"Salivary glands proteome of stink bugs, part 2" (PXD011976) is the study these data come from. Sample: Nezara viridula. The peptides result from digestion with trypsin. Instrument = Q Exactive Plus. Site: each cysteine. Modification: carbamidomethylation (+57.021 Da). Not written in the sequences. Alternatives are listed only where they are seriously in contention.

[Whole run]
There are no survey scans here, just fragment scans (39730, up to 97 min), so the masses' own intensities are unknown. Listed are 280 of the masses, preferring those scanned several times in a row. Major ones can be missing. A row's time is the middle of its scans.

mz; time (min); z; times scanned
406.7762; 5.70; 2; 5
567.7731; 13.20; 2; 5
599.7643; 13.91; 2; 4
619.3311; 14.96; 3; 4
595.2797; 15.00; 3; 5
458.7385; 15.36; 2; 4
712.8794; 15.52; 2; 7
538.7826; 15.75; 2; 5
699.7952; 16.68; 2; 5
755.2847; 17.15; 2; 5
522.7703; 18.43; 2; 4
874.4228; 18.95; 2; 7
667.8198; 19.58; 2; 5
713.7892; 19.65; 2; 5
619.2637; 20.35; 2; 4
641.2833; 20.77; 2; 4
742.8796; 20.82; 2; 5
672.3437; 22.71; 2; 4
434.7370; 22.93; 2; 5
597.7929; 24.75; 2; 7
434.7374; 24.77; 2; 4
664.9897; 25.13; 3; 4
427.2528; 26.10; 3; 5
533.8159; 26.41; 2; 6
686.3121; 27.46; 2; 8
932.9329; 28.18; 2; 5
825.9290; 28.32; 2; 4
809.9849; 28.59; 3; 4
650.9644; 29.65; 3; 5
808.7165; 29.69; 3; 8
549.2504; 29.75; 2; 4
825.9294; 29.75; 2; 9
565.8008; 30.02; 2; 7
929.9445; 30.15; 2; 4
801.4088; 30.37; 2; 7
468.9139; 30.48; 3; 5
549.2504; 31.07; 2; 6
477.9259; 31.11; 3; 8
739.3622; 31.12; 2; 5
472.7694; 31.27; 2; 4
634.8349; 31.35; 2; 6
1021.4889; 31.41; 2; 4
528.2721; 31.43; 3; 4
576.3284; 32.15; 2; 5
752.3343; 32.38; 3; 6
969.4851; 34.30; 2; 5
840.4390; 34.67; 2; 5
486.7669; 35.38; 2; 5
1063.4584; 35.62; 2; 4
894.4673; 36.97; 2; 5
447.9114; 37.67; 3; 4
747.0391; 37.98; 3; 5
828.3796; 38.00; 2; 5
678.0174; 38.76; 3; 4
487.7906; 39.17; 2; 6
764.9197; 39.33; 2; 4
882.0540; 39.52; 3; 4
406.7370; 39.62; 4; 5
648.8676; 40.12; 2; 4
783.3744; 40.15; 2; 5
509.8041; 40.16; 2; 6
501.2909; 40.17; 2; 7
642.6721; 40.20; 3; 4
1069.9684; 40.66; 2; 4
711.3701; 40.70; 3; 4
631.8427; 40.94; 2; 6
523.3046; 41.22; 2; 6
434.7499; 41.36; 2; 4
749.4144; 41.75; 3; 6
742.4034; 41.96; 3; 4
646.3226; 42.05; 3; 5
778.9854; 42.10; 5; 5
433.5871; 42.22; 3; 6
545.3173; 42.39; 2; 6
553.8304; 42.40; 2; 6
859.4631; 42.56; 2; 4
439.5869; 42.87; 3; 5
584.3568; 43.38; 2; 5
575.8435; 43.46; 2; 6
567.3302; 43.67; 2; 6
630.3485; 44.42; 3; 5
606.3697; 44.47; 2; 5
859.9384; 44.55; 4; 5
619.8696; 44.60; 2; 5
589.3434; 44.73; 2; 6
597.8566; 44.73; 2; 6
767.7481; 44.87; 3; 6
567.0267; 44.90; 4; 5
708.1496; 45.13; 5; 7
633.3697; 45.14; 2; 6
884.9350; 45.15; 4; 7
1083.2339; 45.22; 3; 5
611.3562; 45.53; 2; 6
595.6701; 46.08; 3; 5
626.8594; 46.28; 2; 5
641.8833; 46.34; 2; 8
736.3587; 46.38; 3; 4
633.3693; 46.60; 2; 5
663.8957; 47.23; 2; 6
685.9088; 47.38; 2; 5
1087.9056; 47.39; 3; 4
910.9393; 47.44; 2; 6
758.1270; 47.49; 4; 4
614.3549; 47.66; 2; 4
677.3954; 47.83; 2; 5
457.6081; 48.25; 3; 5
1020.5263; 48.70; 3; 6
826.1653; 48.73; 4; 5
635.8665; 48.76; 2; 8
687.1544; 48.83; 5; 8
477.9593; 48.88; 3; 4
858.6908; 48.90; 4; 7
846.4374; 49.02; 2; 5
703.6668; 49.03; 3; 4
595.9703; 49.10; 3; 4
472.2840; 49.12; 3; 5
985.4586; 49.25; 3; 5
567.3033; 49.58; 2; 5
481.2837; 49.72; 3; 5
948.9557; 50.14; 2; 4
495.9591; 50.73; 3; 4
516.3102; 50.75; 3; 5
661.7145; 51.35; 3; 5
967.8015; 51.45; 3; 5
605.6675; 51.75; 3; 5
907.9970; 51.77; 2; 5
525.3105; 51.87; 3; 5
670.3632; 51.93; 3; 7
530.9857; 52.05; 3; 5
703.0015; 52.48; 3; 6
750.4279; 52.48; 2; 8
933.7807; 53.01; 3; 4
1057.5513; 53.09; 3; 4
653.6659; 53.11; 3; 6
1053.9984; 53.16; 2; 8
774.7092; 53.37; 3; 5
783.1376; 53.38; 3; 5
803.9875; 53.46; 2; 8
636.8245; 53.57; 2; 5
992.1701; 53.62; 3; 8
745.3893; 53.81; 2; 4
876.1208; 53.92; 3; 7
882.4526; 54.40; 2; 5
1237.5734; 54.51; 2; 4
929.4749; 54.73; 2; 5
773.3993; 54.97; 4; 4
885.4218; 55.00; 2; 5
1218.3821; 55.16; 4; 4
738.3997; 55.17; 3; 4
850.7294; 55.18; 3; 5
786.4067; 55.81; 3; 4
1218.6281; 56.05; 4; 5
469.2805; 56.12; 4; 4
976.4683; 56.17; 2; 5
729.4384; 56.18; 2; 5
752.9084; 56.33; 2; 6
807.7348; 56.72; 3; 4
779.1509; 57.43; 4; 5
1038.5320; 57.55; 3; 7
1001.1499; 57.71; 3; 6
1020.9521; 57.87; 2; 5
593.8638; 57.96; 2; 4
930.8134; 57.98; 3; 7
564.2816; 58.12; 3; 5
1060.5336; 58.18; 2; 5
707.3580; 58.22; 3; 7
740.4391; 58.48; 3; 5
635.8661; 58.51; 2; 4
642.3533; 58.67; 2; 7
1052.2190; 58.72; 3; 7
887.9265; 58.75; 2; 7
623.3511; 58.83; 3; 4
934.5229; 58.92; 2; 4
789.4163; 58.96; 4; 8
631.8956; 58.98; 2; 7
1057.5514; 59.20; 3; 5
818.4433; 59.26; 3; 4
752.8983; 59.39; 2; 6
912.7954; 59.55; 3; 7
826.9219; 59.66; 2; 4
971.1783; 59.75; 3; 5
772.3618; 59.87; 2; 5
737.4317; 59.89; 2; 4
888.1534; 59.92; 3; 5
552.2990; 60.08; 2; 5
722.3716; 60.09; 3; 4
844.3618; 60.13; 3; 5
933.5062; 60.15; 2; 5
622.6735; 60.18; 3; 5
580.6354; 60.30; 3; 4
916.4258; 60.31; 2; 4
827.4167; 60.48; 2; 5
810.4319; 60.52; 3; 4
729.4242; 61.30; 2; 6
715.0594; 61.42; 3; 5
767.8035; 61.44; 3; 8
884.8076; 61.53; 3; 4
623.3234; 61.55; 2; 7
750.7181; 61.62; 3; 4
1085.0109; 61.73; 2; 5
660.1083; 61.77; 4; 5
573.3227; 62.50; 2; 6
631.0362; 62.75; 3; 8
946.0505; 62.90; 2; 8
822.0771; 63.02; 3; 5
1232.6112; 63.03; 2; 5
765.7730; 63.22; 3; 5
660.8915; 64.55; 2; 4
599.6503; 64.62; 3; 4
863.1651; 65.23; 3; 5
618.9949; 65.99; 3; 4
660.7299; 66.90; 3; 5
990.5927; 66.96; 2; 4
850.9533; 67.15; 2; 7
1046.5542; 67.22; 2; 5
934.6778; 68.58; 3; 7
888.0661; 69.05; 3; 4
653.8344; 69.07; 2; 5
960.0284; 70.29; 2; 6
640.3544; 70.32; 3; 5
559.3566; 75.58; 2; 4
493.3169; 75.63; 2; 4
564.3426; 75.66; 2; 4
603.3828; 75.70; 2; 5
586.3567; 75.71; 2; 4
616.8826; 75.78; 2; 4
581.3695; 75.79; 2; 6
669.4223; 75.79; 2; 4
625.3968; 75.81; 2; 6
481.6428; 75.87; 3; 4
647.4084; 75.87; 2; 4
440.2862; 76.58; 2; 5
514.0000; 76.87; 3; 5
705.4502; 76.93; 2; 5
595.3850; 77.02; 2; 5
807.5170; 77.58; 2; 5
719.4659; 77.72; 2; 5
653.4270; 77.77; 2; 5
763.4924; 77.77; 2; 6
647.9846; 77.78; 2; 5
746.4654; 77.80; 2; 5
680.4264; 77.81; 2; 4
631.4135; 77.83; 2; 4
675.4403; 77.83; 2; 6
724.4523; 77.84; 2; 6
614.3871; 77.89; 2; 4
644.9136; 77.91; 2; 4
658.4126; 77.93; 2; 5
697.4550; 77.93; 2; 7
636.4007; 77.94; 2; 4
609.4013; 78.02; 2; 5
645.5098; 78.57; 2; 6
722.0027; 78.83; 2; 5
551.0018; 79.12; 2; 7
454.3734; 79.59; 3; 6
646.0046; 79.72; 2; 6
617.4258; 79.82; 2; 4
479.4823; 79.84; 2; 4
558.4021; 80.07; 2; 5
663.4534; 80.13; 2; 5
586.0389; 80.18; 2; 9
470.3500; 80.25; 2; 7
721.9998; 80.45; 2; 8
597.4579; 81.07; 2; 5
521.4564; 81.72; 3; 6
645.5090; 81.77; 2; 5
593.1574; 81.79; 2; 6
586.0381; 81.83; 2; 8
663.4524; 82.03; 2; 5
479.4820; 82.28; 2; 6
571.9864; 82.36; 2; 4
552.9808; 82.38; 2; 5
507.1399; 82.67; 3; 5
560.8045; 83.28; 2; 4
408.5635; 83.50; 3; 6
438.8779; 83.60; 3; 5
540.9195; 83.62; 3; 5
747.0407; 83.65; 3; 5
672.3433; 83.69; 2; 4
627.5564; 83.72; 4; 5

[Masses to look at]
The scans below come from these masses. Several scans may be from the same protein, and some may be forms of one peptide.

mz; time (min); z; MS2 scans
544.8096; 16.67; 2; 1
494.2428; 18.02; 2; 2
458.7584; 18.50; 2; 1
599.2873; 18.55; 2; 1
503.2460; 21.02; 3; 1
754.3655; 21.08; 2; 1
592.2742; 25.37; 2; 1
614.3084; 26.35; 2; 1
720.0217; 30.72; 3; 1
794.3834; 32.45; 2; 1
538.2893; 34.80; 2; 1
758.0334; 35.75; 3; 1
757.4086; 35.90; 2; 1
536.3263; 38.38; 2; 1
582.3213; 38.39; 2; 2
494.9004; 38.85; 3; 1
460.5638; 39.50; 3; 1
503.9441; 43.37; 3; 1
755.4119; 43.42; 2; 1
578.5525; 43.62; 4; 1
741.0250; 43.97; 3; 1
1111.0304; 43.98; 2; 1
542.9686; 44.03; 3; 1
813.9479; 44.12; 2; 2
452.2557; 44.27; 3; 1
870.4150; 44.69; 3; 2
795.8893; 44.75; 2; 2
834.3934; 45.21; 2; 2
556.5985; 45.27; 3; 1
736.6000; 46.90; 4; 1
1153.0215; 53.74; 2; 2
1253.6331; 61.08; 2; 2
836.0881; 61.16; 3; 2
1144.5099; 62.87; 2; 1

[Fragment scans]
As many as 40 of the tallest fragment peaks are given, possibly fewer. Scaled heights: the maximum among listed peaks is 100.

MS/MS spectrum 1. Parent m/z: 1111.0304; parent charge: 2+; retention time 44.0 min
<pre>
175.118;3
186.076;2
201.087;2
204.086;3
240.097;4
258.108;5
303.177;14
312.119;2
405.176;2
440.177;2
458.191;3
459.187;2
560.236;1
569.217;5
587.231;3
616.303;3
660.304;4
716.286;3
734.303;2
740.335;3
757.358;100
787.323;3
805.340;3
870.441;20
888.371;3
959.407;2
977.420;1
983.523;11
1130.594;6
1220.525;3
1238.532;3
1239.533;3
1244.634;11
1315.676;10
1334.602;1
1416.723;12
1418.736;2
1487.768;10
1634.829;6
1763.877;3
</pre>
Annotated peaks: 175.118 y1, 303.177 y2, 660.304 y6, 757.358 y7, 870.441 y8, 983.523 y9, 1130.594 y10, 1244.634 y11, 1315.676 y12, 1416.723 y13, 1487.768 y14, 1634.829 y15, 1763.877 y16, 201.087 b2, 458.191 b4, 587.231 b5, 734.303 b6, 805.340 b7, 977.420 b9, 1238.532 b11, 740.335 y7-NH3, 312.119 b3-H2O, 440.177 b4-H2O, 569.217 b5-H2O, 716.286 b6-H2O, 787.323 b7-H2O, 888.371 b8-H2O, 959.407 b9-H2O, 1220.525 b11-H2O, 1334.602 b12-NH3, 240.097 internal EQ-H2O, 258.108 internal EQ, 405.176 internal QEF, 1239.533 b11 isotope
Leading candidate: EAEQEFATANFLLPGGQDQR (prob. 0.99)
Protein: ATP-citrate synthase (NEZAVI_LOCUS9410, A0A9P0HD35)

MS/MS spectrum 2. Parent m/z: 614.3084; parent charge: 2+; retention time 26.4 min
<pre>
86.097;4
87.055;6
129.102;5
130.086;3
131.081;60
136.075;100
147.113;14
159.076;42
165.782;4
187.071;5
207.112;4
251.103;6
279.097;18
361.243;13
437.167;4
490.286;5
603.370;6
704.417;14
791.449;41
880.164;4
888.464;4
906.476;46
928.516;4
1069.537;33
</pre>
Annotated peaks: 147.113 y1, 361.243 y3, 490.286 y4, 603.370 y5, 704.417 y6, 791.449 y7, 906.476 y8, 1069.537 y9, 159.076 b2, 437.167 b4, 129.102 y1-H2O, 130.086 y1-NH3, 888.464 y8-H2O, 131.081 a2, 251.103 internal YD-CO, 279.097 internal YD, 86.097 immonium L/I, 136.075 immonium Y
Leading candidate: SAYDSTIETLK (prob. 0.99)
Protein: ATP-citrate synthase (NEZAVI_LOCUS9410, A0A9P0HD35)

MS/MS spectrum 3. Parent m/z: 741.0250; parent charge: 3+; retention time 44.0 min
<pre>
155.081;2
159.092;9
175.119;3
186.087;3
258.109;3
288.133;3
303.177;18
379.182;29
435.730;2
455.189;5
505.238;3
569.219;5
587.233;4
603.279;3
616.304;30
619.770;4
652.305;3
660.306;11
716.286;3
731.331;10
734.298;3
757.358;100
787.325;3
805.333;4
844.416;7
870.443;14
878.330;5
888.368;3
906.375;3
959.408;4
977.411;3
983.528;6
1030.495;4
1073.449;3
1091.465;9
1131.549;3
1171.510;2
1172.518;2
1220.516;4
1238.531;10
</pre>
Same neutral mass as scan 1, in a different charge state and at about the same time. Shared peaks include that scan's b9, b11, y1, y2, y6, y7, y8 and y9.
Annotated peaks: 175.119 y1, 303.177 y2, 603.279 y5, 660.306 y6, 757.358 y7, 379.182 y7^2, 870.443 y8, 435.730 y8^2, 983.528 y9, 587.233 b5, 734.298 b6, 805.333 b7, 906.375 b8, 977.411 b9, 1091.465 b10, 1238.531 b11, 569.219 b5-H2O, 716.286 b6-H2O, 787.325 b7-H2O, 888.368 b8-H2O, 959.408 b9-H2O, 1073.449 b10-H2O, 1220.516 b11-H2O, 155.081 internal PG, 186.087 internal AN, 258.109 internal EQ, 455.189 internal PGGQD
Leading candidate: EAEQEFATANFLLPGGQDQR (prob. 0.99)
Protein: ATP-citrate synthase (NEZAVI_LOCUS9410, A0A9P0HD35)

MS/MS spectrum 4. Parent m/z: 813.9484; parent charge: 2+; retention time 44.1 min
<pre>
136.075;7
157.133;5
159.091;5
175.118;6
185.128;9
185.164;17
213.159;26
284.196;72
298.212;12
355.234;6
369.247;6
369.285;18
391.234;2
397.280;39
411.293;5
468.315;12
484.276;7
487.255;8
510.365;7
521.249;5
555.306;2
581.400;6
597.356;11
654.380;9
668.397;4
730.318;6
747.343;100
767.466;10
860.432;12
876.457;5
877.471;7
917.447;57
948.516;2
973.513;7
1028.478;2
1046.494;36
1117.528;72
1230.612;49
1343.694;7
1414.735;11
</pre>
Annotated peaks: 175.118 y1, 521.249 y4, 747.343 y6, 860.432 y7, 917.447 y8, 1046.494 y9, 1117.528 y10, 1230.612 y11, 1343.694 y12, 1414.735 y13, 213.159 b2, 284.196 b3, 397.280 b4, 510.365 b5, 581.400 b6, 767.466 b8, 730.318 y6-NH3, 1028.478 y9-H2O, 185.164 a2, 369.285 a4, 157.133 internal IA-CO, 185.128 internal IA, 298.212 internal IAI, 369.247 internal AIIA, 411.293 internal IAII
Leading candidate: VIAIIAEGIPENMTR (prob. 0.99)
Protein: ATP-citrate synthase (NEZAVI_LOCUS9410, A0A9P0HD35)

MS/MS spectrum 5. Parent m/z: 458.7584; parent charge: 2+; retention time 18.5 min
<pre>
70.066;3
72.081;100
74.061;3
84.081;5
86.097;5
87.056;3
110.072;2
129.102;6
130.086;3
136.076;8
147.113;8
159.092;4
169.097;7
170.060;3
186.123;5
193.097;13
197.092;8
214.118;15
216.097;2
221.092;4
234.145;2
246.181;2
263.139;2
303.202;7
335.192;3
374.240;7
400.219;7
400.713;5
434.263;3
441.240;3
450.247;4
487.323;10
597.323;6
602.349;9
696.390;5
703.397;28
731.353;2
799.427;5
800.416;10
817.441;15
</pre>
Annotated peaks: 147.113 y1, 246.181 y2, 303.202 y3, 374.240 y4, 487.323 y5, 602.349 y6, 703.397 y7, 817.441 y8, 214.118 b2, 129.102 y1-H2O, 130.086 y1-NH3, 799.427 y8-H2O, 800.416 y8-NH3, 400.219 y8-H2O^2, 400.713 y8-NH3^2, 197.092 b2-NH3, 186.123 a2, 450.247 parent-NH3^2, 216.097 internal NT, 72.081 immonium V, 74.061 immonium T, 84.081 immonium K-NH3, 86.097 immonium L/I, 87.056 immonium N
Leading candidate: VNTDLAGVK (prob. 0.99)
Protein: ATP-citrate synthase (NEZAVI_LOCUS9410, A0A9P0HD35)

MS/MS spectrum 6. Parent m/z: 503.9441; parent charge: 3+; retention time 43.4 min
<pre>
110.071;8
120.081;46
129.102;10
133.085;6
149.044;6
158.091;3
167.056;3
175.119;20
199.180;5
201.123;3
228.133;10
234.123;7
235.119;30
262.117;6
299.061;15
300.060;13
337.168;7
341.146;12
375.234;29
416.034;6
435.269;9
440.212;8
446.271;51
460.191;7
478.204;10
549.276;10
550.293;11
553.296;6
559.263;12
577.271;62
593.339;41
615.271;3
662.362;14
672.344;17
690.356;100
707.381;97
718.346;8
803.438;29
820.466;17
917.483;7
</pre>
Annotated peaks: 175.119 y1, 375.234 y3, 446.271 y4, 593.339 y5, 707.381 y6, 820.466 y7, 235.119 b2, 478.204 b5, 577.271 b6, 690.356 b7, 803.438 b8, 917.483 b9, 158.091 y1-NH3, 460.191 b5-H2O, 559.263 b6-H2O, 672.344 b7-H2O, 549.276 a6, 662.362 a7, 201.123 internal SL, 228.133 internal IN, 234.123 internal NF-CO, 262.117 internal NF, 341.146 internal PGAD, 440.212 internal PGADV, 553.296 internal PGADVL, 110.071 immonium H, 120.081 immonium F
Leading candidate: HPGADVLINFASLR (prob. 0.99)
Protein: ATP-citrate synthase (NEZAVI_LOCUS9410, A0A9P0HD35)

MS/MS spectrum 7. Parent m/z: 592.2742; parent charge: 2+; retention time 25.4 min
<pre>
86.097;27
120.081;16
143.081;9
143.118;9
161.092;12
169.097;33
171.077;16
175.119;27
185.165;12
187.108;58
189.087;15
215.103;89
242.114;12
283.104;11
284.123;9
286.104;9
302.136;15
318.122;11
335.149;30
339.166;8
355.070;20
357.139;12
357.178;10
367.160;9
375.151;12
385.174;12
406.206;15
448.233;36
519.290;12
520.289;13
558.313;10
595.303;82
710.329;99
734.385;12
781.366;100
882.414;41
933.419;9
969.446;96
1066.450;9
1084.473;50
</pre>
Annotated peaks: 175.119 y1, 335.149 y2, 448.233 y3, 595.303 y4, 710.329 y5, 781.366 y6, 882.414 y7, 969.446 y8, 1084.473 y9, 215.103 b2, 302.136 b3, 318.122 y2-NH3, 284.123 b3-H2O, 385.174 b4-H2O, 187.108 a2, 161.092 internal ST-CO, 171.077 internal ST-H2O, 189.087 internal ST, 375.151 internal DSTA, 86.097 immonium L/I, 120.081 immonium F
Leading candidate: VDSTADFICR (prob. 0.99)
Protein: ATP-citrate synthase (NEZAVI_LOCUS9410, A0A9P0HD35)

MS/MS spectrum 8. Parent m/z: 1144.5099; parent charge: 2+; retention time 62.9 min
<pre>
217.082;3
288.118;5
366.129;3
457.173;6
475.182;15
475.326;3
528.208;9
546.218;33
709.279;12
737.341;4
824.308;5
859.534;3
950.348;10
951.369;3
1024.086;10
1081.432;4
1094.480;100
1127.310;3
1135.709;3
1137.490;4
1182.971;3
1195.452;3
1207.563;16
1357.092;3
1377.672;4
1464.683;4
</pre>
Annotated peaks: 737.341 y6, 1094.480 y9, 1207.563 y10, 1377.672 y12, 1464.683 y13, 475.182 b4, 546.218 b5, 709.279 b6, 824.308 b7, 1081.432 b10, 457.173 b4-H2O, 528.208 b5-H2O, 950.348 b9-H2O, 217.082 internal SE, 288.118 internal SEA, 366.129 internal YDS
Leading candidate: [Gln->pyro-Glu]-QFSEAYDSGLIPMEMVNSMR (prob. 0.90)
Protein: ATP-citrate synthase (NEZAVI_LOCUS9410, A0A9P0HD35)

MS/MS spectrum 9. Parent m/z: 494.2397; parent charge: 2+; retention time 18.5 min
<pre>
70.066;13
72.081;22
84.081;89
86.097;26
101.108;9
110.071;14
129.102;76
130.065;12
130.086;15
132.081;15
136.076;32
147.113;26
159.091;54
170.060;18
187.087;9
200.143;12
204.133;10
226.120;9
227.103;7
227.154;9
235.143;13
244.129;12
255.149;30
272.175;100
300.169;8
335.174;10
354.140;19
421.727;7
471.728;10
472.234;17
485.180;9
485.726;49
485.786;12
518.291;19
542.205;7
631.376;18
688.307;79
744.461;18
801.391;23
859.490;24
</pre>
Annotated peaks: 147.113 y1, 204.133 y2, 335.174 y3, 472.234 y4, 688.307 y6, 801.391 y7, 300.169 b2, 129.102 y1-H2O, 130.086 y1-NH3, 272.175 a2, 485.726 parent-NH3^2, 354.140 internal SEH, 485.180 internal SEHM, 84.081 immonium K-NH3, 86.097 immonium L/I, 101.108 immonium K, 110.071 immonium H, 159.091 immonium W
Leading candidate: WISEHMGK (prob. 0.99)
Protein: ATP-citrate synthase (NEZAVI_LOCUS9410, A0A9P0HD35)
Another precursor seems to contribute: KDLLSANVK, 2+, precursor 494.30. Ions: 244.129 b2, 518.291 y5, 631.376 y6, 744.461 y7, 859.490 y8

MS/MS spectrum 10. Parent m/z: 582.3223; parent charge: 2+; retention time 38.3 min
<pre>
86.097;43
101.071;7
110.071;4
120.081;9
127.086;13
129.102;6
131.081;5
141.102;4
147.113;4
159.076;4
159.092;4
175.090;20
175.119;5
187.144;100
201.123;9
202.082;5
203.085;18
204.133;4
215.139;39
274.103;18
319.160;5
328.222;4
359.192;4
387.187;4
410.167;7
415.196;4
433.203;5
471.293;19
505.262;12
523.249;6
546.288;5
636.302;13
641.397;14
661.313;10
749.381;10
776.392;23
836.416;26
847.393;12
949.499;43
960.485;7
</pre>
Annotated peaks: 147.113 y1, 505.262 y4, 636.302 y5, 749.381 y6, 836.416 y7, 949.499 y8, 215.139 b2, 328.222 b3, 129.102 y1-H2O, 387.187 y3-NH3, 187.144 a2, 201.123 internal LS, 86.097 immonium L/I, 101.071 immonium Q
Leading candidate: TILSLMTQEK (prob. 0.99)
Protein: ATP-citrate synthase (NEZAVI_LOCUS9410, A0A9P0HD35)
Another precursor seems to contribute: AMLWDLNDGK, 2+, precursor 581.78. Ions: 203.085 b2, 204.133 y2, 319.160 y3, 433.203 y4, 546.288 y5, 661.313 y6, 847.393 y7

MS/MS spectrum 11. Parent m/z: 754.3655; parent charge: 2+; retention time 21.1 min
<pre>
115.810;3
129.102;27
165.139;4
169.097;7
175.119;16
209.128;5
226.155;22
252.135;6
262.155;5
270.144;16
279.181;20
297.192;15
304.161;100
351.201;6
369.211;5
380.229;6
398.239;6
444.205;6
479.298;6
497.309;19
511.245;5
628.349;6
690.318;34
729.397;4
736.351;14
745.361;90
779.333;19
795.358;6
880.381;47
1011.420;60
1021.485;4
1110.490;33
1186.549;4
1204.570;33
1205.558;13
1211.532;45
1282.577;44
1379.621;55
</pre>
Annotated peaks: 175.119 y1, 304.161 y2, 779.333 y6, 880.381 y7, 1011.420 y8, 1110.490 y9, 1211.532 y10, 1282.577 y11, 1379.621 y12, 690.318 y12^2, 226.155 b2, 297.192 b3, 398.239 b4, 497.309 b5, 628.349 b6, 729.397 b7, 1204.570 b11, 209.128 b2-NH3, 279.181 b3-H2O, 380.229 b4-H2O, 479.298 b5-H2O, 1186.549 b11-H2O, 745.361 parent-H2O^2, 169.097 internal PA, 252.135 internal PAT-H2O, 270.144 internal PAT, 369.211 internal PATV
Leading candidate: KPATVMTSICDER (prob. 0.99)
Protein: ATP-citrate synthase (NEZAVI_LOCUS9410, A0A9P0HD35)

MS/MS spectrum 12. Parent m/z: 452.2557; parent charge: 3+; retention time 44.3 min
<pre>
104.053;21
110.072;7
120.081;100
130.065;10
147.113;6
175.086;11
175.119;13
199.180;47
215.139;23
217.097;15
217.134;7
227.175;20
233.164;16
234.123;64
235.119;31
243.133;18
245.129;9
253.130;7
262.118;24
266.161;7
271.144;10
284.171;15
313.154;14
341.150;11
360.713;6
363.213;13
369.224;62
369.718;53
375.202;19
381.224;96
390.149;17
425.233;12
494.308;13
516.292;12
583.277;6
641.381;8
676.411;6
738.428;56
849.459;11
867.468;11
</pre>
Annotated peaks: 147.113 y1, 284.171 y2, 381.224 y3, 494.308 y4, 641.381 y5, 738.428 y6, 369.718 y6^2, 867.468 y7, 262.118 b2, 375.202 b3, 266.161 y2-H2O, 363.213 y3-H2O, 849.459 y7-H2O, 425.233 y7-H2O^2, 234.123 a2, 199.180 internal II-CO, 215.139 internal IE-CO, 217.134 internal PF-CO, 227.175 internal II, 235.119 internal PH, 243.133 internal IE, 245.129 internal PF, 110.072 immonium H, 120.081 immonium F
Leading candidate: NFIIEPFIPHK (prob. 0.99)
Protein: ATP-citrate synthase (NEZAVI_LOCUS9410, A0A9P0HD35)

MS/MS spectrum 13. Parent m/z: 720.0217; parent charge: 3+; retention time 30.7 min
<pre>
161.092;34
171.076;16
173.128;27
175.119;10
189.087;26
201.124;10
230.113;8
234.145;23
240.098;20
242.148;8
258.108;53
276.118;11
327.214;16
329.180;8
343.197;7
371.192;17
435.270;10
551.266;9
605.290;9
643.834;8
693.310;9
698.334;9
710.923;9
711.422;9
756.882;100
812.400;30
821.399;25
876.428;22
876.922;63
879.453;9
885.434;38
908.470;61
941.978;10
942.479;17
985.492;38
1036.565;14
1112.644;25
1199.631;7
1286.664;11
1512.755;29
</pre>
Annotated peaks: 234.145 y2, 551.266 y5, 698.334 y6, 908.470 y8, 1036.565 y9, 1199.631 y10, 1286.664 y11, 643.834 y11^2, 1512.755 y13, 756.882 y13^2, 821.399 y14^2, 885.434 y15^2, 941.978 y16^2, 985.492 y17^2, 189.087 b2, 276.118 b3, 812.400 y14-H2O^2, 876.428 y15-H2O^2, 876.922 y15-NH3^2, 171.076 b2-H2O, 258.108 b3-H2O, 371.192 b4-H2O, 161.092 a2, 173.128 internal SI-CO, 201.124 internal SI, 242.148 internal IQ, 329.180 internal SIQ, 605.290 internal PESYK, 942.479 y16^2 isotope
Leading candidate: TSSIQEPESYKPLFTSESK (prob. 0.99)
Protein: ATP-citrate synthase (NEZAVI_LOCUS9410, A0A9P0HD35)

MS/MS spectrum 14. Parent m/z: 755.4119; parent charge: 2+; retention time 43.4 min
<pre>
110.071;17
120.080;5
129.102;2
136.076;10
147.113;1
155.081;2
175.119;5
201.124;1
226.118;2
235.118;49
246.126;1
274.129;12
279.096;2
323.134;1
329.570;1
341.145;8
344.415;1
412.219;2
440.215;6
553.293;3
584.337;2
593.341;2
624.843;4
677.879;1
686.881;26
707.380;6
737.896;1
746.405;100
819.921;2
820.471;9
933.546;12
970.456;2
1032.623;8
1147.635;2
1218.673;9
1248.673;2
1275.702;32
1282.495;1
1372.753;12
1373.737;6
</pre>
Same neutral mass as scan 6, at another charge and at about the same time. Shared peaks include that scan's b2, y1, y5, y6 and y7.
Annotated peaks: 175.119 y1, 593.341 y5, 707.380 y6, 820.471 y7, 933.546 y8, 1032.623 y9, 1147.635 y10, 1218.673 y11, 1275.702 y12, 1372.753 y13, 686.881 y13^2, 235.118 b2, 677.879 y13-H2O^2, 274.129 b3-H2O, 746.405 parent-H2O^2, 155.081 internal PG, 201.124 internal SL, 226.118 internal PGA, 341.145 internal PGAD, 440.215 internal PGADV, 553.293 internal PGADVL, 110.071 immonium H, 120.080 immonium F
Leading candidate: HPGADVLINFASLR (prob. 0.99)
Protein: ATP-citrate synthase (NEZAVI_LOCUS9410, A0A9P0HD35)

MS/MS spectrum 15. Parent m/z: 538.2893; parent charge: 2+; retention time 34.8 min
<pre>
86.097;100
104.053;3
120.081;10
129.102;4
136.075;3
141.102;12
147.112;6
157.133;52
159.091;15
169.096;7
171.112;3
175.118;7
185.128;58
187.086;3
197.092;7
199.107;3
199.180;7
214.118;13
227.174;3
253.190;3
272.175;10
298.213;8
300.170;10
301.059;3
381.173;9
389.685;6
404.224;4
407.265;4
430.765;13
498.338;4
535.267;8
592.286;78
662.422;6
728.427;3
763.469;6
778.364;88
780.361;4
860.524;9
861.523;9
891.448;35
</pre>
Annotated peaks: 175.118 y1, 404.224 y3, 535.267 y4, 592.286 y5, 778.364 y6, 389.685 y6^2, 891.448 y7, 185.128 b2, 298.213 b3, 381.173 y6-NH3^2, 157.133 a2, 199.180 internal II-CO, 227.174 internal II, 272.175 internal IW-CO, 300.170 internal IW, 86.097 immonium L/I, 104.053 immonium M, 159.091 immonium W
Leading candidate: AIIWGMQTR (prob. 0.99)
Protein: ATP-citrate synthase (NEZAVI_LOCUS9410, A0A9P0HD35)
Another precursor seems to contribute: VNPTGVVFLK, 2+, precursor 537.32. Ions: 147.112 y1, 214.118 b2, 407.265 y3, 662.422 y6, 763.469 y7, 860.524 y8

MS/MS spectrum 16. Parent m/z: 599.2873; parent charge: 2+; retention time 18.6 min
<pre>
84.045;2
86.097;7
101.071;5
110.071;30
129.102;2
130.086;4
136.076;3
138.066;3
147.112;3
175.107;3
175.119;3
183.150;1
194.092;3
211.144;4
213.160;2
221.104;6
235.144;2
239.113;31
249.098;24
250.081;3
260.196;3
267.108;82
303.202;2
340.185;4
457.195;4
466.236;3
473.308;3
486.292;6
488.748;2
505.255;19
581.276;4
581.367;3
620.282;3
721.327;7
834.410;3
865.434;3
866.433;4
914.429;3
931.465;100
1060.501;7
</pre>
Annotated peaks: 175.119 y1, 505.255 y4, 620.282 y5, 721.327 y6, 834.410 y7, 931.465 y8, 466.236 y8^2, 1060.501 y9, 267.108 b2, 914.429 y8-NH3, 249.098 b2-H2O, 239.113 a2, 183.150 internal PI-CO, 211.144 internal PI, 340.185 internal EPI, 84.045 immonium E-H2O, 86.097 immonium L/I, 110.071 immonium H
Leading candidate: HEPITDGLCR (prob. 0.99)
Protein: ATP-citrate synthase (NEZAVI_LOCUS9410, A0A9P0HD35)

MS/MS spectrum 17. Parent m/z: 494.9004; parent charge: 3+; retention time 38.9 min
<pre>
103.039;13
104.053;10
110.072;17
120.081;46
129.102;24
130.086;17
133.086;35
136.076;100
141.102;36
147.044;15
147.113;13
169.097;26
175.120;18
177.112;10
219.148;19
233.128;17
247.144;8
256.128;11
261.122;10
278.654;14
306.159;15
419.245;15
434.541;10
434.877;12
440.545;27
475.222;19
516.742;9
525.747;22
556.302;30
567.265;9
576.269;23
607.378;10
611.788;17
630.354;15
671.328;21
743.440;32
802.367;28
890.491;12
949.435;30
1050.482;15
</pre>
Annotated peaks: 175.120 y1, 306.159 y2, 419.245 y3, 556.302 y4, 278.654 y4^2, 671.328 y5, 802.367 y6, 949.435 y7, 475.222 y7^2, 1050.482 y8, 525.747 y8^2, 576.269 y9^2, 611.788 y10^2, 440.545 y11^3, 261.122 b2, 516.742 y8-H2O^2, 567.265 y9-H2O^2, 233.128 a2, 141.102 internal PA-CO, 169.097 internal PA, 104.053 immonium M, 110.072 immonium H, 120.081 immonium F, 136.076 immonium Y
Leading candidate: YPATTFMDHIMR (prob. 0.99)
Protein: ATP-citrate synthase (NEZAVI_LOCUS9410, A0A9P0HD35)

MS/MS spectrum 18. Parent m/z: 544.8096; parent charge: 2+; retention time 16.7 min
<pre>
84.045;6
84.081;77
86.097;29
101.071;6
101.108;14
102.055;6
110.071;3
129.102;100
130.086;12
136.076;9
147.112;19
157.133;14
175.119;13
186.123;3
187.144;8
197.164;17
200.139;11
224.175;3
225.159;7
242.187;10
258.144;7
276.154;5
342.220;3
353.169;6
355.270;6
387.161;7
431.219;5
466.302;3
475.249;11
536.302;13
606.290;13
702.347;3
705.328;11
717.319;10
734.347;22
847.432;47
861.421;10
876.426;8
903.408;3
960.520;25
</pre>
Annotated peaks: 147.112 y1, 276.154 y2, 475.249 y4, 606.290 y5, 734.347 y6, 847.432 y7, 960.520 y8, 242.187 b2, 355.270 b3, 129.102 y1-H2O, 130.086 y1-NH3, 258.144 y2-H2O, 717.319 y6-NH3, 224.175 b2-H2O, 225.159 b2-NH3, 466.302 b4-NH3, 101.108 a1, 84.045 immonium E-H2O, 84.081 immonium K-NH3, 86.097 immonium L/I, 101.071 immonium Q, 102.055 immonium E
Leading candidate: KLIQMAQEK (prob. 0.99)
Protein: ATP-citrate synthase (NEZAVI_LOCUS9410, A0A9P0HD35)

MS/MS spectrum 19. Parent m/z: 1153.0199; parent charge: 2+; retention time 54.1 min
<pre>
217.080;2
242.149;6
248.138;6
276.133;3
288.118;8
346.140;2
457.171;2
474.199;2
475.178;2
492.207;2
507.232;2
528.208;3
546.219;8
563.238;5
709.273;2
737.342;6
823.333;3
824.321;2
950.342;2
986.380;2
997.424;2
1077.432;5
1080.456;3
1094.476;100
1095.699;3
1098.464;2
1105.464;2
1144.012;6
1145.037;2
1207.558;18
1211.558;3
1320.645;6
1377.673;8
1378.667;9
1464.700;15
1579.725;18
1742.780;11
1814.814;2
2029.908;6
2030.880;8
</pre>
Relative to scan 8, this peptide measures about 17.02 Da heavier. The peaks in common include scan 8's y6, y9, y10, y12 and y13. Shifted by that mass: that scan's b4 to 492.207, b5 to 563.238, b10 to 1098.464.
Annotated peaks: 507.232 y4, 737.342 y6, 997.424 y8, 1094.476 y9, 1207.558 y10, 1320.645 y11, 1377.673 y12, 1464.700 y13, 1579.725 y14, 1742.780 y15, 2029.908 y18, 276.133 b2, 492.207 b4, 563.238 b5, 1098.464 b10, 1211.558 b11, 346.140 b3-NH3, 474.199 b4-H2O, 475.178 b4-NH3, 546.219 b5-NH3, 709.273 b6-NH3, 823.333 b7-H2O, 1080.456 b10-H2O, 248.138 a2, 1144.012 parent-H2O^2, 217.080 internal SE, 288.118 internal SEA, 1378.667 y12 isotope
Leading candidate: QFSEAYDSGLIPMEMVNSMR (prob. 0.99)
Protein: ATP-citrate synthase (NEZAVI_LOCUS9410, A0A9P0HD35)

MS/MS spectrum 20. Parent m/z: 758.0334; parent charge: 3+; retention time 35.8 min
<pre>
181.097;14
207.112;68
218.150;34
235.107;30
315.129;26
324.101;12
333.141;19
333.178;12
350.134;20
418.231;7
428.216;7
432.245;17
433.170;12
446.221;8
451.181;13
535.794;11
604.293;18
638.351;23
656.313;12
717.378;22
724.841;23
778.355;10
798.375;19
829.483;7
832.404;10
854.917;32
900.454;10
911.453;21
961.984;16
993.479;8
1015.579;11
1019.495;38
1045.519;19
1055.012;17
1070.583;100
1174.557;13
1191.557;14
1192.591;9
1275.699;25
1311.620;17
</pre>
Annotated peaks: 218.150 y2, 333.178 y3, 432.245 y4, 604.293 y6, 717.378 y7, 832.404 y8, 1045.519 y11, 1174.557 y12, 1311.620 y13, 656.313 y13^2, 724.841 y14^2, 798.375 y15^2, 854.917 y16^2, 911.453 y17^2, 961.984 y18^2, 1019.495 y19^2, 1055.012 y20^2, 235.107 b2, 350.134 b3, 451.181 b4, 778.355 b14^2, 433.170 b4-H2O, 207.112 a2
Leading candidate: YADTILFHHEGGVDIGDVDAK (prob. 0.99)
Protein: ATP-citrate synthase (NEZAVI_LOCUS9410, A0A9P0HD35)

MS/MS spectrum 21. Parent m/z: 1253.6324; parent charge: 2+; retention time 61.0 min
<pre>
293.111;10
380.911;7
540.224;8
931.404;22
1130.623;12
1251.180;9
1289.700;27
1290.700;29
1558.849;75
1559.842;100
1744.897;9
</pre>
Annotated peaks: 1289.700 y11, 1558.849 y14, 1744.897 y15, 293.111 b2, 931.404 b7-NH3, 1290.700 y11 isotope, 1559.842 y14 isotope
Leading candidate: EYVQQNWPATPLLDYALEVEK (prob. 0.60); alternatively something unlisted (prob. 0.40)
Protein: ATP-citrate synthase (NEZAVI_LOCUS9410, A0A9P0HD35), if the peptide is right

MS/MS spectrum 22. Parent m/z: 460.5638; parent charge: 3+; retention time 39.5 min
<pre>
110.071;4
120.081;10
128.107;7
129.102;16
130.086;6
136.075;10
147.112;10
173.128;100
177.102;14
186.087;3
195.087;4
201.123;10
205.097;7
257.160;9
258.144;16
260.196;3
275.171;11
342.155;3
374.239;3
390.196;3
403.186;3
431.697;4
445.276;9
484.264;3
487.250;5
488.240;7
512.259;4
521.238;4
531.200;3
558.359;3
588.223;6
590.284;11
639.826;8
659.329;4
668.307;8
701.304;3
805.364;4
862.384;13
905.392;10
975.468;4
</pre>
Annotated peaks: 147.112 y1, 275.171 y2, 390.196 y3, 521.238 y4, 668.307 y5, 805.364 y6, 403.186 y6^2, 862.384 y7, 431.697 y7^2, 975.468 y8, 488.240 y8^2, 590.284 y10^2, 201.123 b2, 258.144 b3, 129.102 y1-H2O, 130.086 y1-NH3, 257.160 y2-H2O, 173.128 a2, 177.102 internal GF-CO, 195.087 internal GH, 205.097 internal GF, 342.155 internal GHF, 531.200 internal HFMD, 110.071 immonium H, 120.081 immonium F
Leading candidate: SIGFIGHFMDQK (prob. 0.99)
Protein: ATP-citrate synthase (NEZAVI_LOCUS9410, A0A9P0HD35)

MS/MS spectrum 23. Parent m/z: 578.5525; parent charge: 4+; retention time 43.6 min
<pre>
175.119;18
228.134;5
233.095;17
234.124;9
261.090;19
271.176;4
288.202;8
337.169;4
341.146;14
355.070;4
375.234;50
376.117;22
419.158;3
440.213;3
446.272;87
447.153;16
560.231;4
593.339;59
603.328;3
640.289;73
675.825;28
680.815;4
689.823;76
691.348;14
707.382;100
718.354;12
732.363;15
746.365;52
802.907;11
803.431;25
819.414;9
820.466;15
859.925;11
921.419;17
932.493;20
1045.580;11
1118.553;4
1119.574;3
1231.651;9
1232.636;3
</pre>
Compared with scan 6, the neutral mass is about 801.37 Da heavier. Shared peaks include that scan's y1, y3, y4, y5, y6 and y7.
Annotated peaks: 175.119 y1, 288.202 y2, 375.234 y3, 446.272 y4, 593.339 y5, 707.382 y6, 820.466 y7, 261.090 b2, 376.117 b3, 447.153 b4, 560.231 b5, 640.289 b12^2, 689.823 b13^2, 746.365 b14^2, 802.907 b15^2, 859.925 b16^2, 271.176 y2-NH3, 921.419 b8-H2O, 680.815 b13-H2O^2, 233.095 a2, 419.158 a4, 228.134 internal IN, 341.146 internal PGAD, 440.213 internal PGADV
Leading candidate: MEDAINKHPGADVLINFASLR (prob. 0.99)
Protein: ATP-citrate synthase (NEZAVI_LOCUS9410, A0A9P0HD35)

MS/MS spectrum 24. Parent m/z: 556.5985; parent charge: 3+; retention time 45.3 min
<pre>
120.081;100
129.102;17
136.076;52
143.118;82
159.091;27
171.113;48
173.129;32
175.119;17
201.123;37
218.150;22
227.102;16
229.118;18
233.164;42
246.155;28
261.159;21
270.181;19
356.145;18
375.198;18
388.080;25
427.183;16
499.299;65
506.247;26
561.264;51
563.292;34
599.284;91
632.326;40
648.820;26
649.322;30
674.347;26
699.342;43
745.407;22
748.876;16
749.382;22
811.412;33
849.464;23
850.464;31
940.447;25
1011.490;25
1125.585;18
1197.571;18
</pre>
Annotated peaks: 218.150 y2, 632.326 y6, 745.407 y7, 129.102 y1-H2O, 201.123 y2-NH3, 356.145 internal PEE, 427.183 internal PEEA, 120.081 immonium F, 136.076 immonium Y
Leading candidate: DAFPEEAYIADLDAK (prob. 0.60); alternatively something unlisted (prob. 0.40)
Protein: ATP-citrate synthase (NEZAVI_LOCUS9410, A0A9P0HD35), if the peptide is right
Another precursor seems to contribute: GLVTVWAEHIADEAR, 3+, precursor 556.29. Ions: 171.113 b2, 175.119 y1, 246.155 y2, 270.181 b3, 375.198 y3, 561.264 y5, 674.347 y6, 940.447 y8, 1011.490 y9, 1197.571 y10

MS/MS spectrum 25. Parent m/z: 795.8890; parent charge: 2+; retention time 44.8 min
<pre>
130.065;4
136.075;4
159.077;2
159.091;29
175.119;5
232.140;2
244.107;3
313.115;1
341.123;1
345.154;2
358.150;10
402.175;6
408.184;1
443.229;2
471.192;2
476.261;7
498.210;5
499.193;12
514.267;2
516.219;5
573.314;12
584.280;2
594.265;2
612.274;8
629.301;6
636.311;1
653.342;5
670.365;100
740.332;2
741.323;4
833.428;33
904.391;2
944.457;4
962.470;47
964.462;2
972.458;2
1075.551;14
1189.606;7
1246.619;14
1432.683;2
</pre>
Annotated peaks: 175.119 y1, 232.140 y2, 476.261 y4, 573.314 y5, 670.365 y6, 833.428 y7, 962.470 y8, 1075.551 y9, 1189.606 y10, 1246.619 y11, 159.077 b2, 345.154 b3, 402.175 b4, 516.219 b5, 629.301 b6, 653.342 y6-NH3, 944.457 y8-H2O, 498.210 b5-H2O, 499.193 b5-NH3, 612.274 b6-NH3, 740.332 b7-H2O, 741.323 b7-NH3, 244.107 internal WG, 358.150 internal WGN, 136.075 immonium Y, 159.091 immonium W
Leading candidate: SAWGNIEYPPPFGR (prob. 0.99)
Protein: ATP-citrate synthase (NEZAVI_LOCUS9410, A0A9P0HD35)

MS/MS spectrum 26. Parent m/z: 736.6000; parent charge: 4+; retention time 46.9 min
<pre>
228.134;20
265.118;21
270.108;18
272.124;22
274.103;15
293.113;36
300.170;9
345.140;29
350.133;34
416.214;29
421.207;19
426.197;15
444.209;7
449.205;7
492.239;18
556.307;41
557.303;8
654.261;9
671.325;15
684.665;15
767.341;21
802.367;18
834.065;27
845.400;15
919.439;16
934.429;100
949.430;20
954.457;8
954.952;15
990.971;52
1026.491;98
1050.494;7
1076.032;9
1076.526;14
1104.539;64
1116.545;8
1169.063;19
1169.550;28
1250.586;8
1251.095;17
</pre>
Against scan 17, this peptide measures about 1460.69 Da heavier. Recurring here: scan 17's y4, y5, y6, y7 and y8.
Annotated peaks: 556.307 y4, 671.325 y5, 802.367 y6, 949.430 y7, 1050.494 y8, 934.429 y16^2, 990.971 y17^2, 1026.491 y18^2, 684.665 y18^3, 1076.032 y19^2, 1104.539 y20^2, 1169.063 y21^2, 1250.586 y22^2, 834.065 y22^3, 345.140 b4, 444.209 b5, 1076.526 b11, 270.108 b3-H2O, 426.197 b5-H2O, 416.214 a5, 228.134 internal GVA, 265.118 internal YE-CO, 272.124 internal DGV, 274.103 internal TDG, 293.113 internal YE, 350.133 internal YEG, 421.207 internal ATTF, 449.205 internal GVYE, 1251.095 y22^2 isotope
Leading candidate: ATDGVYEGVAIGGDRYPATTFMDHIMR (prob. 0.99)
Protein: ATP-citrate synthase (NEZAVI_LOCUS9410, A0A9P0HD35)

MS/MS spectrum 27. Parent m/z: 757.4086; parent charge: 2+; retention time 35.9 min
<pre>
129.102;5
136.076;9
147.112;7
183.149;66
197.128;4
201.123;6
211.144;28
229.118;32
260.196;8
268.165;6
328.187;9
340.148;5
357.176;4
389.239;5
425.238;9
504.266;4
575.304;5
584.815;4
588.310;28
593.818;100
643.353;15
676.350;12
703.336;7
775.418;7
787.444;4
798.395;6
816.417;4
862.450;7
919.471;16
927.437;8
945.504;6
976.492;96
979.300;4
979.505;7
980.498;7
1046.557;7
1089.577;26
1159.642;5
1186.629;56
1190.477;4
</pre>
Annotated peaks: 147.112 y1, 260.196 y2, 389.239 y3, 504.266 y4, 575.304 y5, 676.350 y6, 775.418 y7, 862.450 y8, 919.471 y9, 976.492 y10, 1089.577 y11, 1186.629 y12, 593.818 y12^2, 643.353 y13^2, 229.118 b2, 328.187 b3, 425.238 b4, 129.102 y1-H2O, 584.815 y12-H2O^2, 201.123 a2, 183.149 internal PI-CO, 197.128 internal VP, 211.144 internal PI, 268.165 internal PIG
Leading candidate: LDVPIGGSVTADEIK (prob. 0.99)
Protein: ATP-citrate synthase (NEZAVI_LOCUS9410, A0A9P0HD35)

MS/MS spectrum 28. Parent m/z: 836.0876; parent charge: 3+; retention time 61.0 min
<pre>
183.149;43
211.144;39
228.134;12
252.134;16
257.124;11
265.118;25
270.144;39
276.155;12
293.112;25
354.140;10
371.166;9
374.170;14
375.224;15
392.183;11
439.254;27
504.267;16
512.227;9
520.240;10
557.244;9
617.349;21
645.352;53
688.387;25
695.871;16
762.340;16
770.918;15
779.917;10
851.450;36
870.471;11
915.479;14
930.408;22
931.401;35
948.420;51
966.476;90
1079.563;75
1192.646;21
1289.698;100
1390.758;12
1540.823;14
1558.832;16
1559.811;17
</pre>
Annotated peaks: 276.155 y2, 375.224 y3, 504.267 y4, 617.349 y5, 688.387 y6, 851.450 y7, 966.476 y8, 1079.563 y9, 1192.646 y10, 1289.698 y11, 645.352 y11^2, 695.871 y12^2, 1558.832 y14, 779.917 y14^2, 293.112 b2, 392.183 b3, 520.240 b4, 762.340 b6, 948.420 b7, 1540.823 y14-H2O, 770.918 y14-H2O^2, 374.170 b3-H2O, 930.408 b7-H2O, 931.401 b7-NH3, 265.118 a2, 183.149 internal PL-CO, 211.144 internal PL, 228.134 internal VQ, 252.134 internal PAT-H2O, 257.124 internal QQ, 270.144 internal PAT, 371.166 internal QQN, 439.254 internal PLLD, 557.244 internal QQNW
Leading candidate: EYVQQNWPATPLLDYALEVEK (prob. 0.99)
Protein: ATP-citrate synthase (NEZAVI_LOCUS9410, A0A9P0HD35)

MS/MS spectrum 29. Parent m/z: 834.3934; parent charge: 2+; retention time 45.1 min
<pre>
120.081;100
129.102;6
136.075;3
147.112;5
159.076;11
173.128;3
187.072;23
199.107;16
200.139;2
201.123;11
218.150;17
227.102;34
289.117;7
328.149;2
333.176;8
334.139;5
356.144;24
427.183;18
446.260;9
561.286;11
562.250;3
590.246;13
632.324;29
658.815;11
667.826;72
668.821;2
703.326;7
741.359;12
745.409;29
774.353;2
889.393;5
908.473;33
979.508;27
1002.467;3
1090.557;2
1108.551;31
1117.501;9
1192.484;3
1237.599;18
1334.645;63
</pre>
Annotated peaks: 147.112 y1, 218.150 y2, 333.176 y3, 446.260 y4, 561.286 y5, 632.324 y6, 745.409 y7, 908.473 y8, 979.508 y9, 1108.551 y10, 1237.599 y11, 1334.645 y12, 667.826 y12^2, 741.359 y13^2, 187.072 b2, 334.139 b3, 129.102 y1-H2O, 200.139 y2-H2O, 201.123 y2-NH3, 658.815 y12-H2O^2, 159.076 a2, 199.107 internal PE-CO, 227.102 internal PE, 356.144 internal PEE, 427.183 internal PEEA, 590.246 internal PEEAY, 703.326 internal PEEAYI, 120.081 immonium F, 136.075 immonium Y
Leading candidate: DAFPEEAYIADLDAK (prob. 0.99)
Protein: ATP-citrate synthase (NEZAVI_LOCUS9410, A0A9P0HD35)

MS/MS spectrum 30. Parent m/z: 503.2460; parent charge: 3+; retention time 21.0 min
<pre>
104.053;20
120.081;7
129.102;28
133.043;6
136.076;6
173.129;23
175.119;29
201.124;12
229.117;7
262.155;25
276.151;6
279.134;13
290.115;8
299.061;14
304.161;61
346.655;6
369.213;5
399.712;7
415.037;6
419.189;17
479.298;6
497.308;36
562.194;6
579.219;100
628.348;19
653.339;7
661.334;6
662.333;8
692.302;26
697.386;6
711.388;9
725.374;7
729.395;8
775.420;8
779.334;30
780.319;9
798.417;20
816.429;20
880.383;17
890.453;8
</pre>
The same neutral mass as scan 11, in a different charge state and at about the same time. Shared peaks include that scan's b5, b6, b7, y1, y2, y6 and y7.
Annotated peaks: 175.119 y1, 304.161 y2, 419.189 y3, 579.219 y4, 290.115 y4^2, 692.302 y5, 346.655 y5^2, 779.334 y6, 880.383 y7, 497.308 b5, 628.348 b6, 729.395 b7, 816.429 b8, 562.194 y4-NH3, 479.298 b5-H2O, 711.388 b7-H2O, 798.417 b8-H2O, 399.712 b8-H2O^2, 173.129 internal TV-CO, 201.124 internal TV, 369.213 internal PATV, 104.053 immonium M, 133.043 immonium C(cam)
Leading candidate: KPATVMTSICDER (prob. 0.99)
Protein: ATP-citrate synthase (NEZAVI_LOCUS9410, A0A9P0HD35)

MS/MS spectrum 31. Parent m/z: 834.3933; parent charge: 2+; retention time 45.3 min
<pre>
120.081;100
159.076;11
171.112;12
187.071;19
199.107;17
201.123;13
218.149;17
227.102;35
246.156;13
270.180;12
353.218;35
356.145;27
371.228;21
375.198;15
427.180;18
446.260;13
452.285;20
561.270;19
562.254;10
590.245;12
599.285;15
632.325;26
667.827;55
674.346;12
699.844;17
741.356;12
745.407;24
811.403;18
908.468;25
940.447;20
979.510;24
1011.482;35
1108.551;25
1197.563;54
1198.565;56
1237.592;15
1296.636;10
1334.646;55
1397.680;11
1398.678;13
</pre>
The same precursor as scan 29 and at about the same time. Shared peaks include that scan's y7, y8, y9, y10, y11, y12, y12^2 and y13^2.
Annotated peaks: 218.149 y2, 446.260 y4, 632.325 y6, 745.407 y7, 908.468 y8, 979.510 y9, 1108.551 y10, 1237.592 y11, 1334.646 y12, 667.827 y12^2, 741.356 y13^2, 187.071 b2, 201.123 y2-NH3, 159.076 a2, 199.107 internal PE-CO, 227.102 internal PE, 356.145 internal PEE, 427.180 internal PEEA, 590.245 internal PEEAY, 120.081 immonium F
Leading candidate: DAFPEEAYIADLDAK (prob. 0.99)
Protein: ATP-citrate synthase (NEZAVI_LOCUS9410, A0A9P0HD35)
Another precursor seems to contribute: GLVTVWAEHIADEAR, 2+, precursor 833.93. Ions: 171.112 b2, 246.156 y2, 270.180 b3, 371.228 b4, 375.198 y3, 674.346 y6, 811.403 y7, 940.447 y8, 1011.482 y9, 1197.563 y10, 1296.636 y11, 1397.680 y12

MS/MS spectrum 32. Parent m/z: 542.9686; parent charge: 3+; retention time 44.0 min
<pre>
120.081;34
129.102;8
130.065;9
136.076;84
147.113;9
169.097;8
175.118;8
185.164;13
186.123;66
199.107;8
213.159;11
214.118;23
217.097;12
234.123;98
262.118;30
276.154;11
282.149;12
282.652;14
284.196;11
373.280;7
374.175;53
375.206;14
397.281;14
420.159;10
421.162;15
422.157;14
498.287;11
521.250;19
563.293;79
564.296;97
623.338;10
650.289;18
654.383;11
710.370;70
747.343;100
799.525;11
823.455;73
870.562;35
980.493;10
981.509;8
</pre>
The same neutral mass as scan 4, in a different charge state and at about the same time. Shared peaks include scan 4's b2, b3, b4, y1, y4 and y6.
Annotated peaks: 175.118 y1, 521.250 y4, 650.289 y5, 747.343 y6, 374.175 y6^2, 213.159 b2, 284.196 b3, 397.281 b4, 185.164 a2
Leading candidate: VIAIIAEGIPENMTR (prob. 0.99)
Protein: ATP-citrate synthase (NEZAVI_LOCUS9410, A0A9P0HD35)

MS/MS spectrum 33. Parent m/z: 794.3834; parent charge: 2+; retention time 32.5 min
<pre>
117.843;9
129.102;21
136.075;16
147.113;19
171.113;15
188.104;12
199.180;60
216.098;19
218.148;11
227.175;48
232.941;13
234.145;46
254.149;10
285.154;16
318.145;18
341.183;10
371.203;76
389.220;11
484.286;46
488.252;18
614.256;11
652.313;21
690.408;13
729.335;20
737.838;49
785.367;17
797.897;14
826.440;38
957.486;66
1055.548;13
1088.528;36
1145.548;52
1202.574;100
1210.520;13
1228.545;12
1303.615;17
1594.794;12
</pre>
Annotated peaks: 147.113 y1, 234.145 y2, 371.203 y3, 484.286 y4, 826.440 y7, 957.486 y8, 1088.528 y9, 1145.548 y10, 1202.574 y11, 1303.615 y12, 652.313 y12^2, 737.838 y14^2, 171.113 b2, 285.154 b3, 129.102 y1-H2O, 729.335 y14-NH3^2, 614.256 b7-NH3, 785.367 parent-H2O^2, 188.104 internal NT-CO, 199.180 internal IL-CO, 216.098 internal NT, 227.175 internal IL
Leading candidate: IGNTGGMMDNILHSK (prob. 0.99)
Protein: ATP-citrate synthase (NEZAVI_LOCUS9410, A0A9P0HD35)

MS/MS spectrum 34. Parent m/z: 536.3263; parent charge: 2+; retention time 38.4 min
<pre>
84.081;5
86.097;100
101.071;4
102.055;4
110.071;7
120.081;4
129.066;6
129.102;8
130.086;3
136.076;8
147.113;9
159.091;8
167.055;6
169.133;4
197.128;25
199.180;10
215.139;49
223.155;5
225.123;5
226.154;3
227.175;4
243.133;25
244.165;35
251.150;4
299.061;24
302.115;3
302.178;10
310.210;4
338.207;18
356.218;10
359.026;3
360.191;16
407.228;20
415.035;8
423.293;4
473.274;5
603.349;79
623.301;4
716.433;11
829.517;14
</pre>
Annotated peaks: 147.113 y1, 244.165 y2, 407.228 y3, 603.349 y5, 302.178 y5^2, 716.433 y6, 829.517 y7, 243.133 b2, 356.218 b3, 129.102 y1-H2O, 130.086 y1-NH3, 226.154 y2-H2O, 225.123 b2-H2O, 338.207 b3-H2O, 102.055 a1, 215.139 a2, 169.133 internal PV-CO, 197.128 internal PV, 199.180 internal IL-CO, 227.175 internal IL, 310.210 internal IPV, 360.191 internal PVY, 423.293 internal LIPV, 473.274 internal IPVY, 84.081 immonium K-NH3, 86.097 immonium L/I, 136.076 immonium Y
Leading candidate: EILIPVYPK (prob. 0.99)
Protein: ATP-citrate synthase (NEZAVI_LOCUS9410, A0A9P0HD35)

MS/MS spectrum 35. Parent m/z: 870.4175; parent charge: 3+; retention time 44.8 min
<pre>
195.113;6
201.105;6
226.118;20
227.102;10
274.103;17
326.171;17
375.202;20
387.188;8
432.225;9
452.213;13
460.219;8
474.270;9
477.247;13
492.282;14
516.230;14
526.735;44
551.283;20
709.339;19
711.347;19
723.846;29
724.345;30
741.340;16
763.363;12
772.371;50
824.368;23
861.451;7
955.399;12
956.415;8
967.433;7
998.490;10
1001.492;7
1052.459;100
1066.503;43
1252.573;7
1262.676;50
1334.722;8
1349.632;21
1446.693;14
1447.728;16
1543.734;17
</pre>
Annotated peaks: 709.339 y5, 824.368 y6, 955.399 y7, 1052.459 y8, 526.735 y8^2, 1252.573 y10, 1349.632 y11, 1446.693 y12, 723.846 y12^2, 1543.734 y13, 772.371 y13^2, 274.103 b3, 387.188 b4, 516.230 b5, 741.340 b7, 967.433 b9, 1066.503 b10, 763.363 y13-H2O^2, 195.113 internal PP, 226.118 internal PQ, 227.102 internal EP, 326.171 internal PEV, 452.213 internal EPQP, 492.282 internal PPPTV, 551.283 internal PQPEV, 724.345 y12^2 isotope
Leading candidate: SGEIEPQPEVPPPTVPMDYNWAR (prob. 0.99)
Protein: ATP-citrate synthase (NEZAVI_LOCUS9410, A0A9P0HD35)

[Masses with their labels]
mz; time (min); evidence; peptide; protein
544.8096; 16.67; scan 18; KLIQMAQEK; ATP-citrate synthase (A0A9P0HD35)
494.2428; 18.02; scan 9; WISEHMGK; ATP-citrate synthase (A0A9P0HD35)
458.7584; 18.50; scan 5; VNTDLAGVK; ATP-citrate synthase (A0A9P0HD35)
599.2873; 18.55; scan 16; HEPITDGLCR; ATP-citrate synthase (A0A9P0HD35)
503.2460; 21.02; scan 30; KPATVMTSICDER; ATP-citrate synthase (A0A9P0HD35)
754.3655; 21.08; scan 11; KPATVMTSICDER; ATP-citrate synthase (A0A9P0HD35)
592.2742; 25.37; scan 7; VDSTADFICR; ATP-citrate synthase (A0A9P0HD35)
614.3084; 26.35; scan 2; SAYDSTIETLK; ATP-citrate synthase (A0A9P0HD35)
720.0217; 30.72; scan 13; TSSIQEPESYKPLFTSESK; ATP-citrate synthase (A0A9P0HD35)
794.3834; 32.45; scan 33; IGNTGGMMDNILHSK; ATP-citrate synthase (A0A9P0HD35)
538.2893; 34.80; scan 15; AIIWGMQTR; ATP-citrate synthase (A0A9P0HD35)
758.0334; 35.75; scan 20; YADTILFHHEGGVDIGDVDAK; ATP-citrate synthase (A0A9P0HD35)
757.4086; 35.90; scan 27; LDVPIGGSVTADEIK; ATP-citrate synthase (A0A9P0HD35)
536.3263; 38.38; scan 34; EILIPVYPK; ATP-citrate synthase (A0A9P0HD35)
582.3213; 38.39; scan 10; TILSLMTQEK; ATP-citrate synthase (A0A9P0HD35)
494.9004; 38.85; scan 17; YPATTFMDHIMR; ATP-citrate synthase (A0A9P0HD35)
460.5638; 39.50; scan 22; SIGFIGHFMDQK; ATP-citrate synthase (A0A9P0HD35)
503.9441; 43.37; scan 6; HPGADVLINFASLR; ATP-citrate synthase (A0A9P0HD35)
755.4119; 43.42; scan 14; HPGADVLINFASLR; ATP-citrate synthase (A0A9P0HD35)
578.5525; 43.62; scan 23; MEDAINKHPGADVLINFASLR; ATP-citrate synthase (A0A9P0HD35)
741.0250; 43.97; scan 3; EAEQEFATANFLLPGGQDQR; ATP-citrate synthase (A0A9P0HD35)
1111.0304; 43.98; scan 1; EAEQEFATANFLLPGGQDQR; ATP-citrate synthase (A0A9P0HD35)
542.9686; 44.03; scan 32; VIAIIAEGIPENMTR; ATP-citrate synthase (A0A9P0HD35)
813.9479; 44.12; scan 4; VIAIIAEGIPENMTR; ATP-citrate synthase (A0A9P0HD35)
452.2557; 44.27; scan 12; NFIIEPFIPHK; ATP-citrate synthase (A0A9P0HD35)
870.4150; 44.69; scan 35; SGEIEPQPEVPPPTVPMDYNWAR; ATP-citrate synthase (A0A9P0HD35)
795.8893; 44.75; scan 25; SAWGNIEYPPPFGR; ATP-citrate synthase (A0A9P0HD35)
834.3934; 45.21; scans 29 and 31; DAFPEEAYIADLDAK; ATP-citrate synthase (A0A9P0HD35)
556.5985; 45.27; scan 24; DAFPEEAYIADLDAK (uncertain); ATP-citrate synthase (A0A9P0HD35), if the peptide is right
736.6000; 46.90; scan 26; ATDGVYEGVAIGGDRYPATTFMDHIMR; ATP-citrate synthase (A0A9P0HD35)
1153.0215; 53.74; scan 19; QFSEAYDSGLIPMEMVNSMR; ATP-citrate synthase (A0A9P0HD35)
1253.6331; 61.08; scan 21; EYVQQNWPATPLLDYALEVEK (uncertain); ATP-citrate synthase (A0A9P0HD35), if the peptide is right
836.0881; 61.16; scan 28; EYVQQNWPATPLLDYALEVEK; ATP-citrate synthase (A0A9P0HD35)
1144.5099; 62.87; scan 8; [Gln->pyro-Glu]-QFSEAYDSGLIPMEMVNSMR; ATP-citrate synthase (A0A9P0HD35)

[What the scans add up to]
- Scans 1, 2, 3, 4, 5, 6, 7, 8, 9, 10, 11, 12, 13, 14, 15, 16, 17, 18, 19, 20, 22, 23, 25, 26, 27, 28, 29, 30, 31, 32, 33, 34 and 35: 27 peptides of ATP-citrate synthase (NEZAVI_LOCUS9410, A0A9P0HD35). These scans cover residues 74-82, 84-91, 104-114, 128-148, 152-166, 220-258, 321-330, 426-445, 452-461, 463-490, 530-570, 576-599, 619-633, 660-686, 790-812, 819-831, 928-947, 975-995 and 1049-1060 of its 1083 residues. Scans 21 and 24 may belong here too.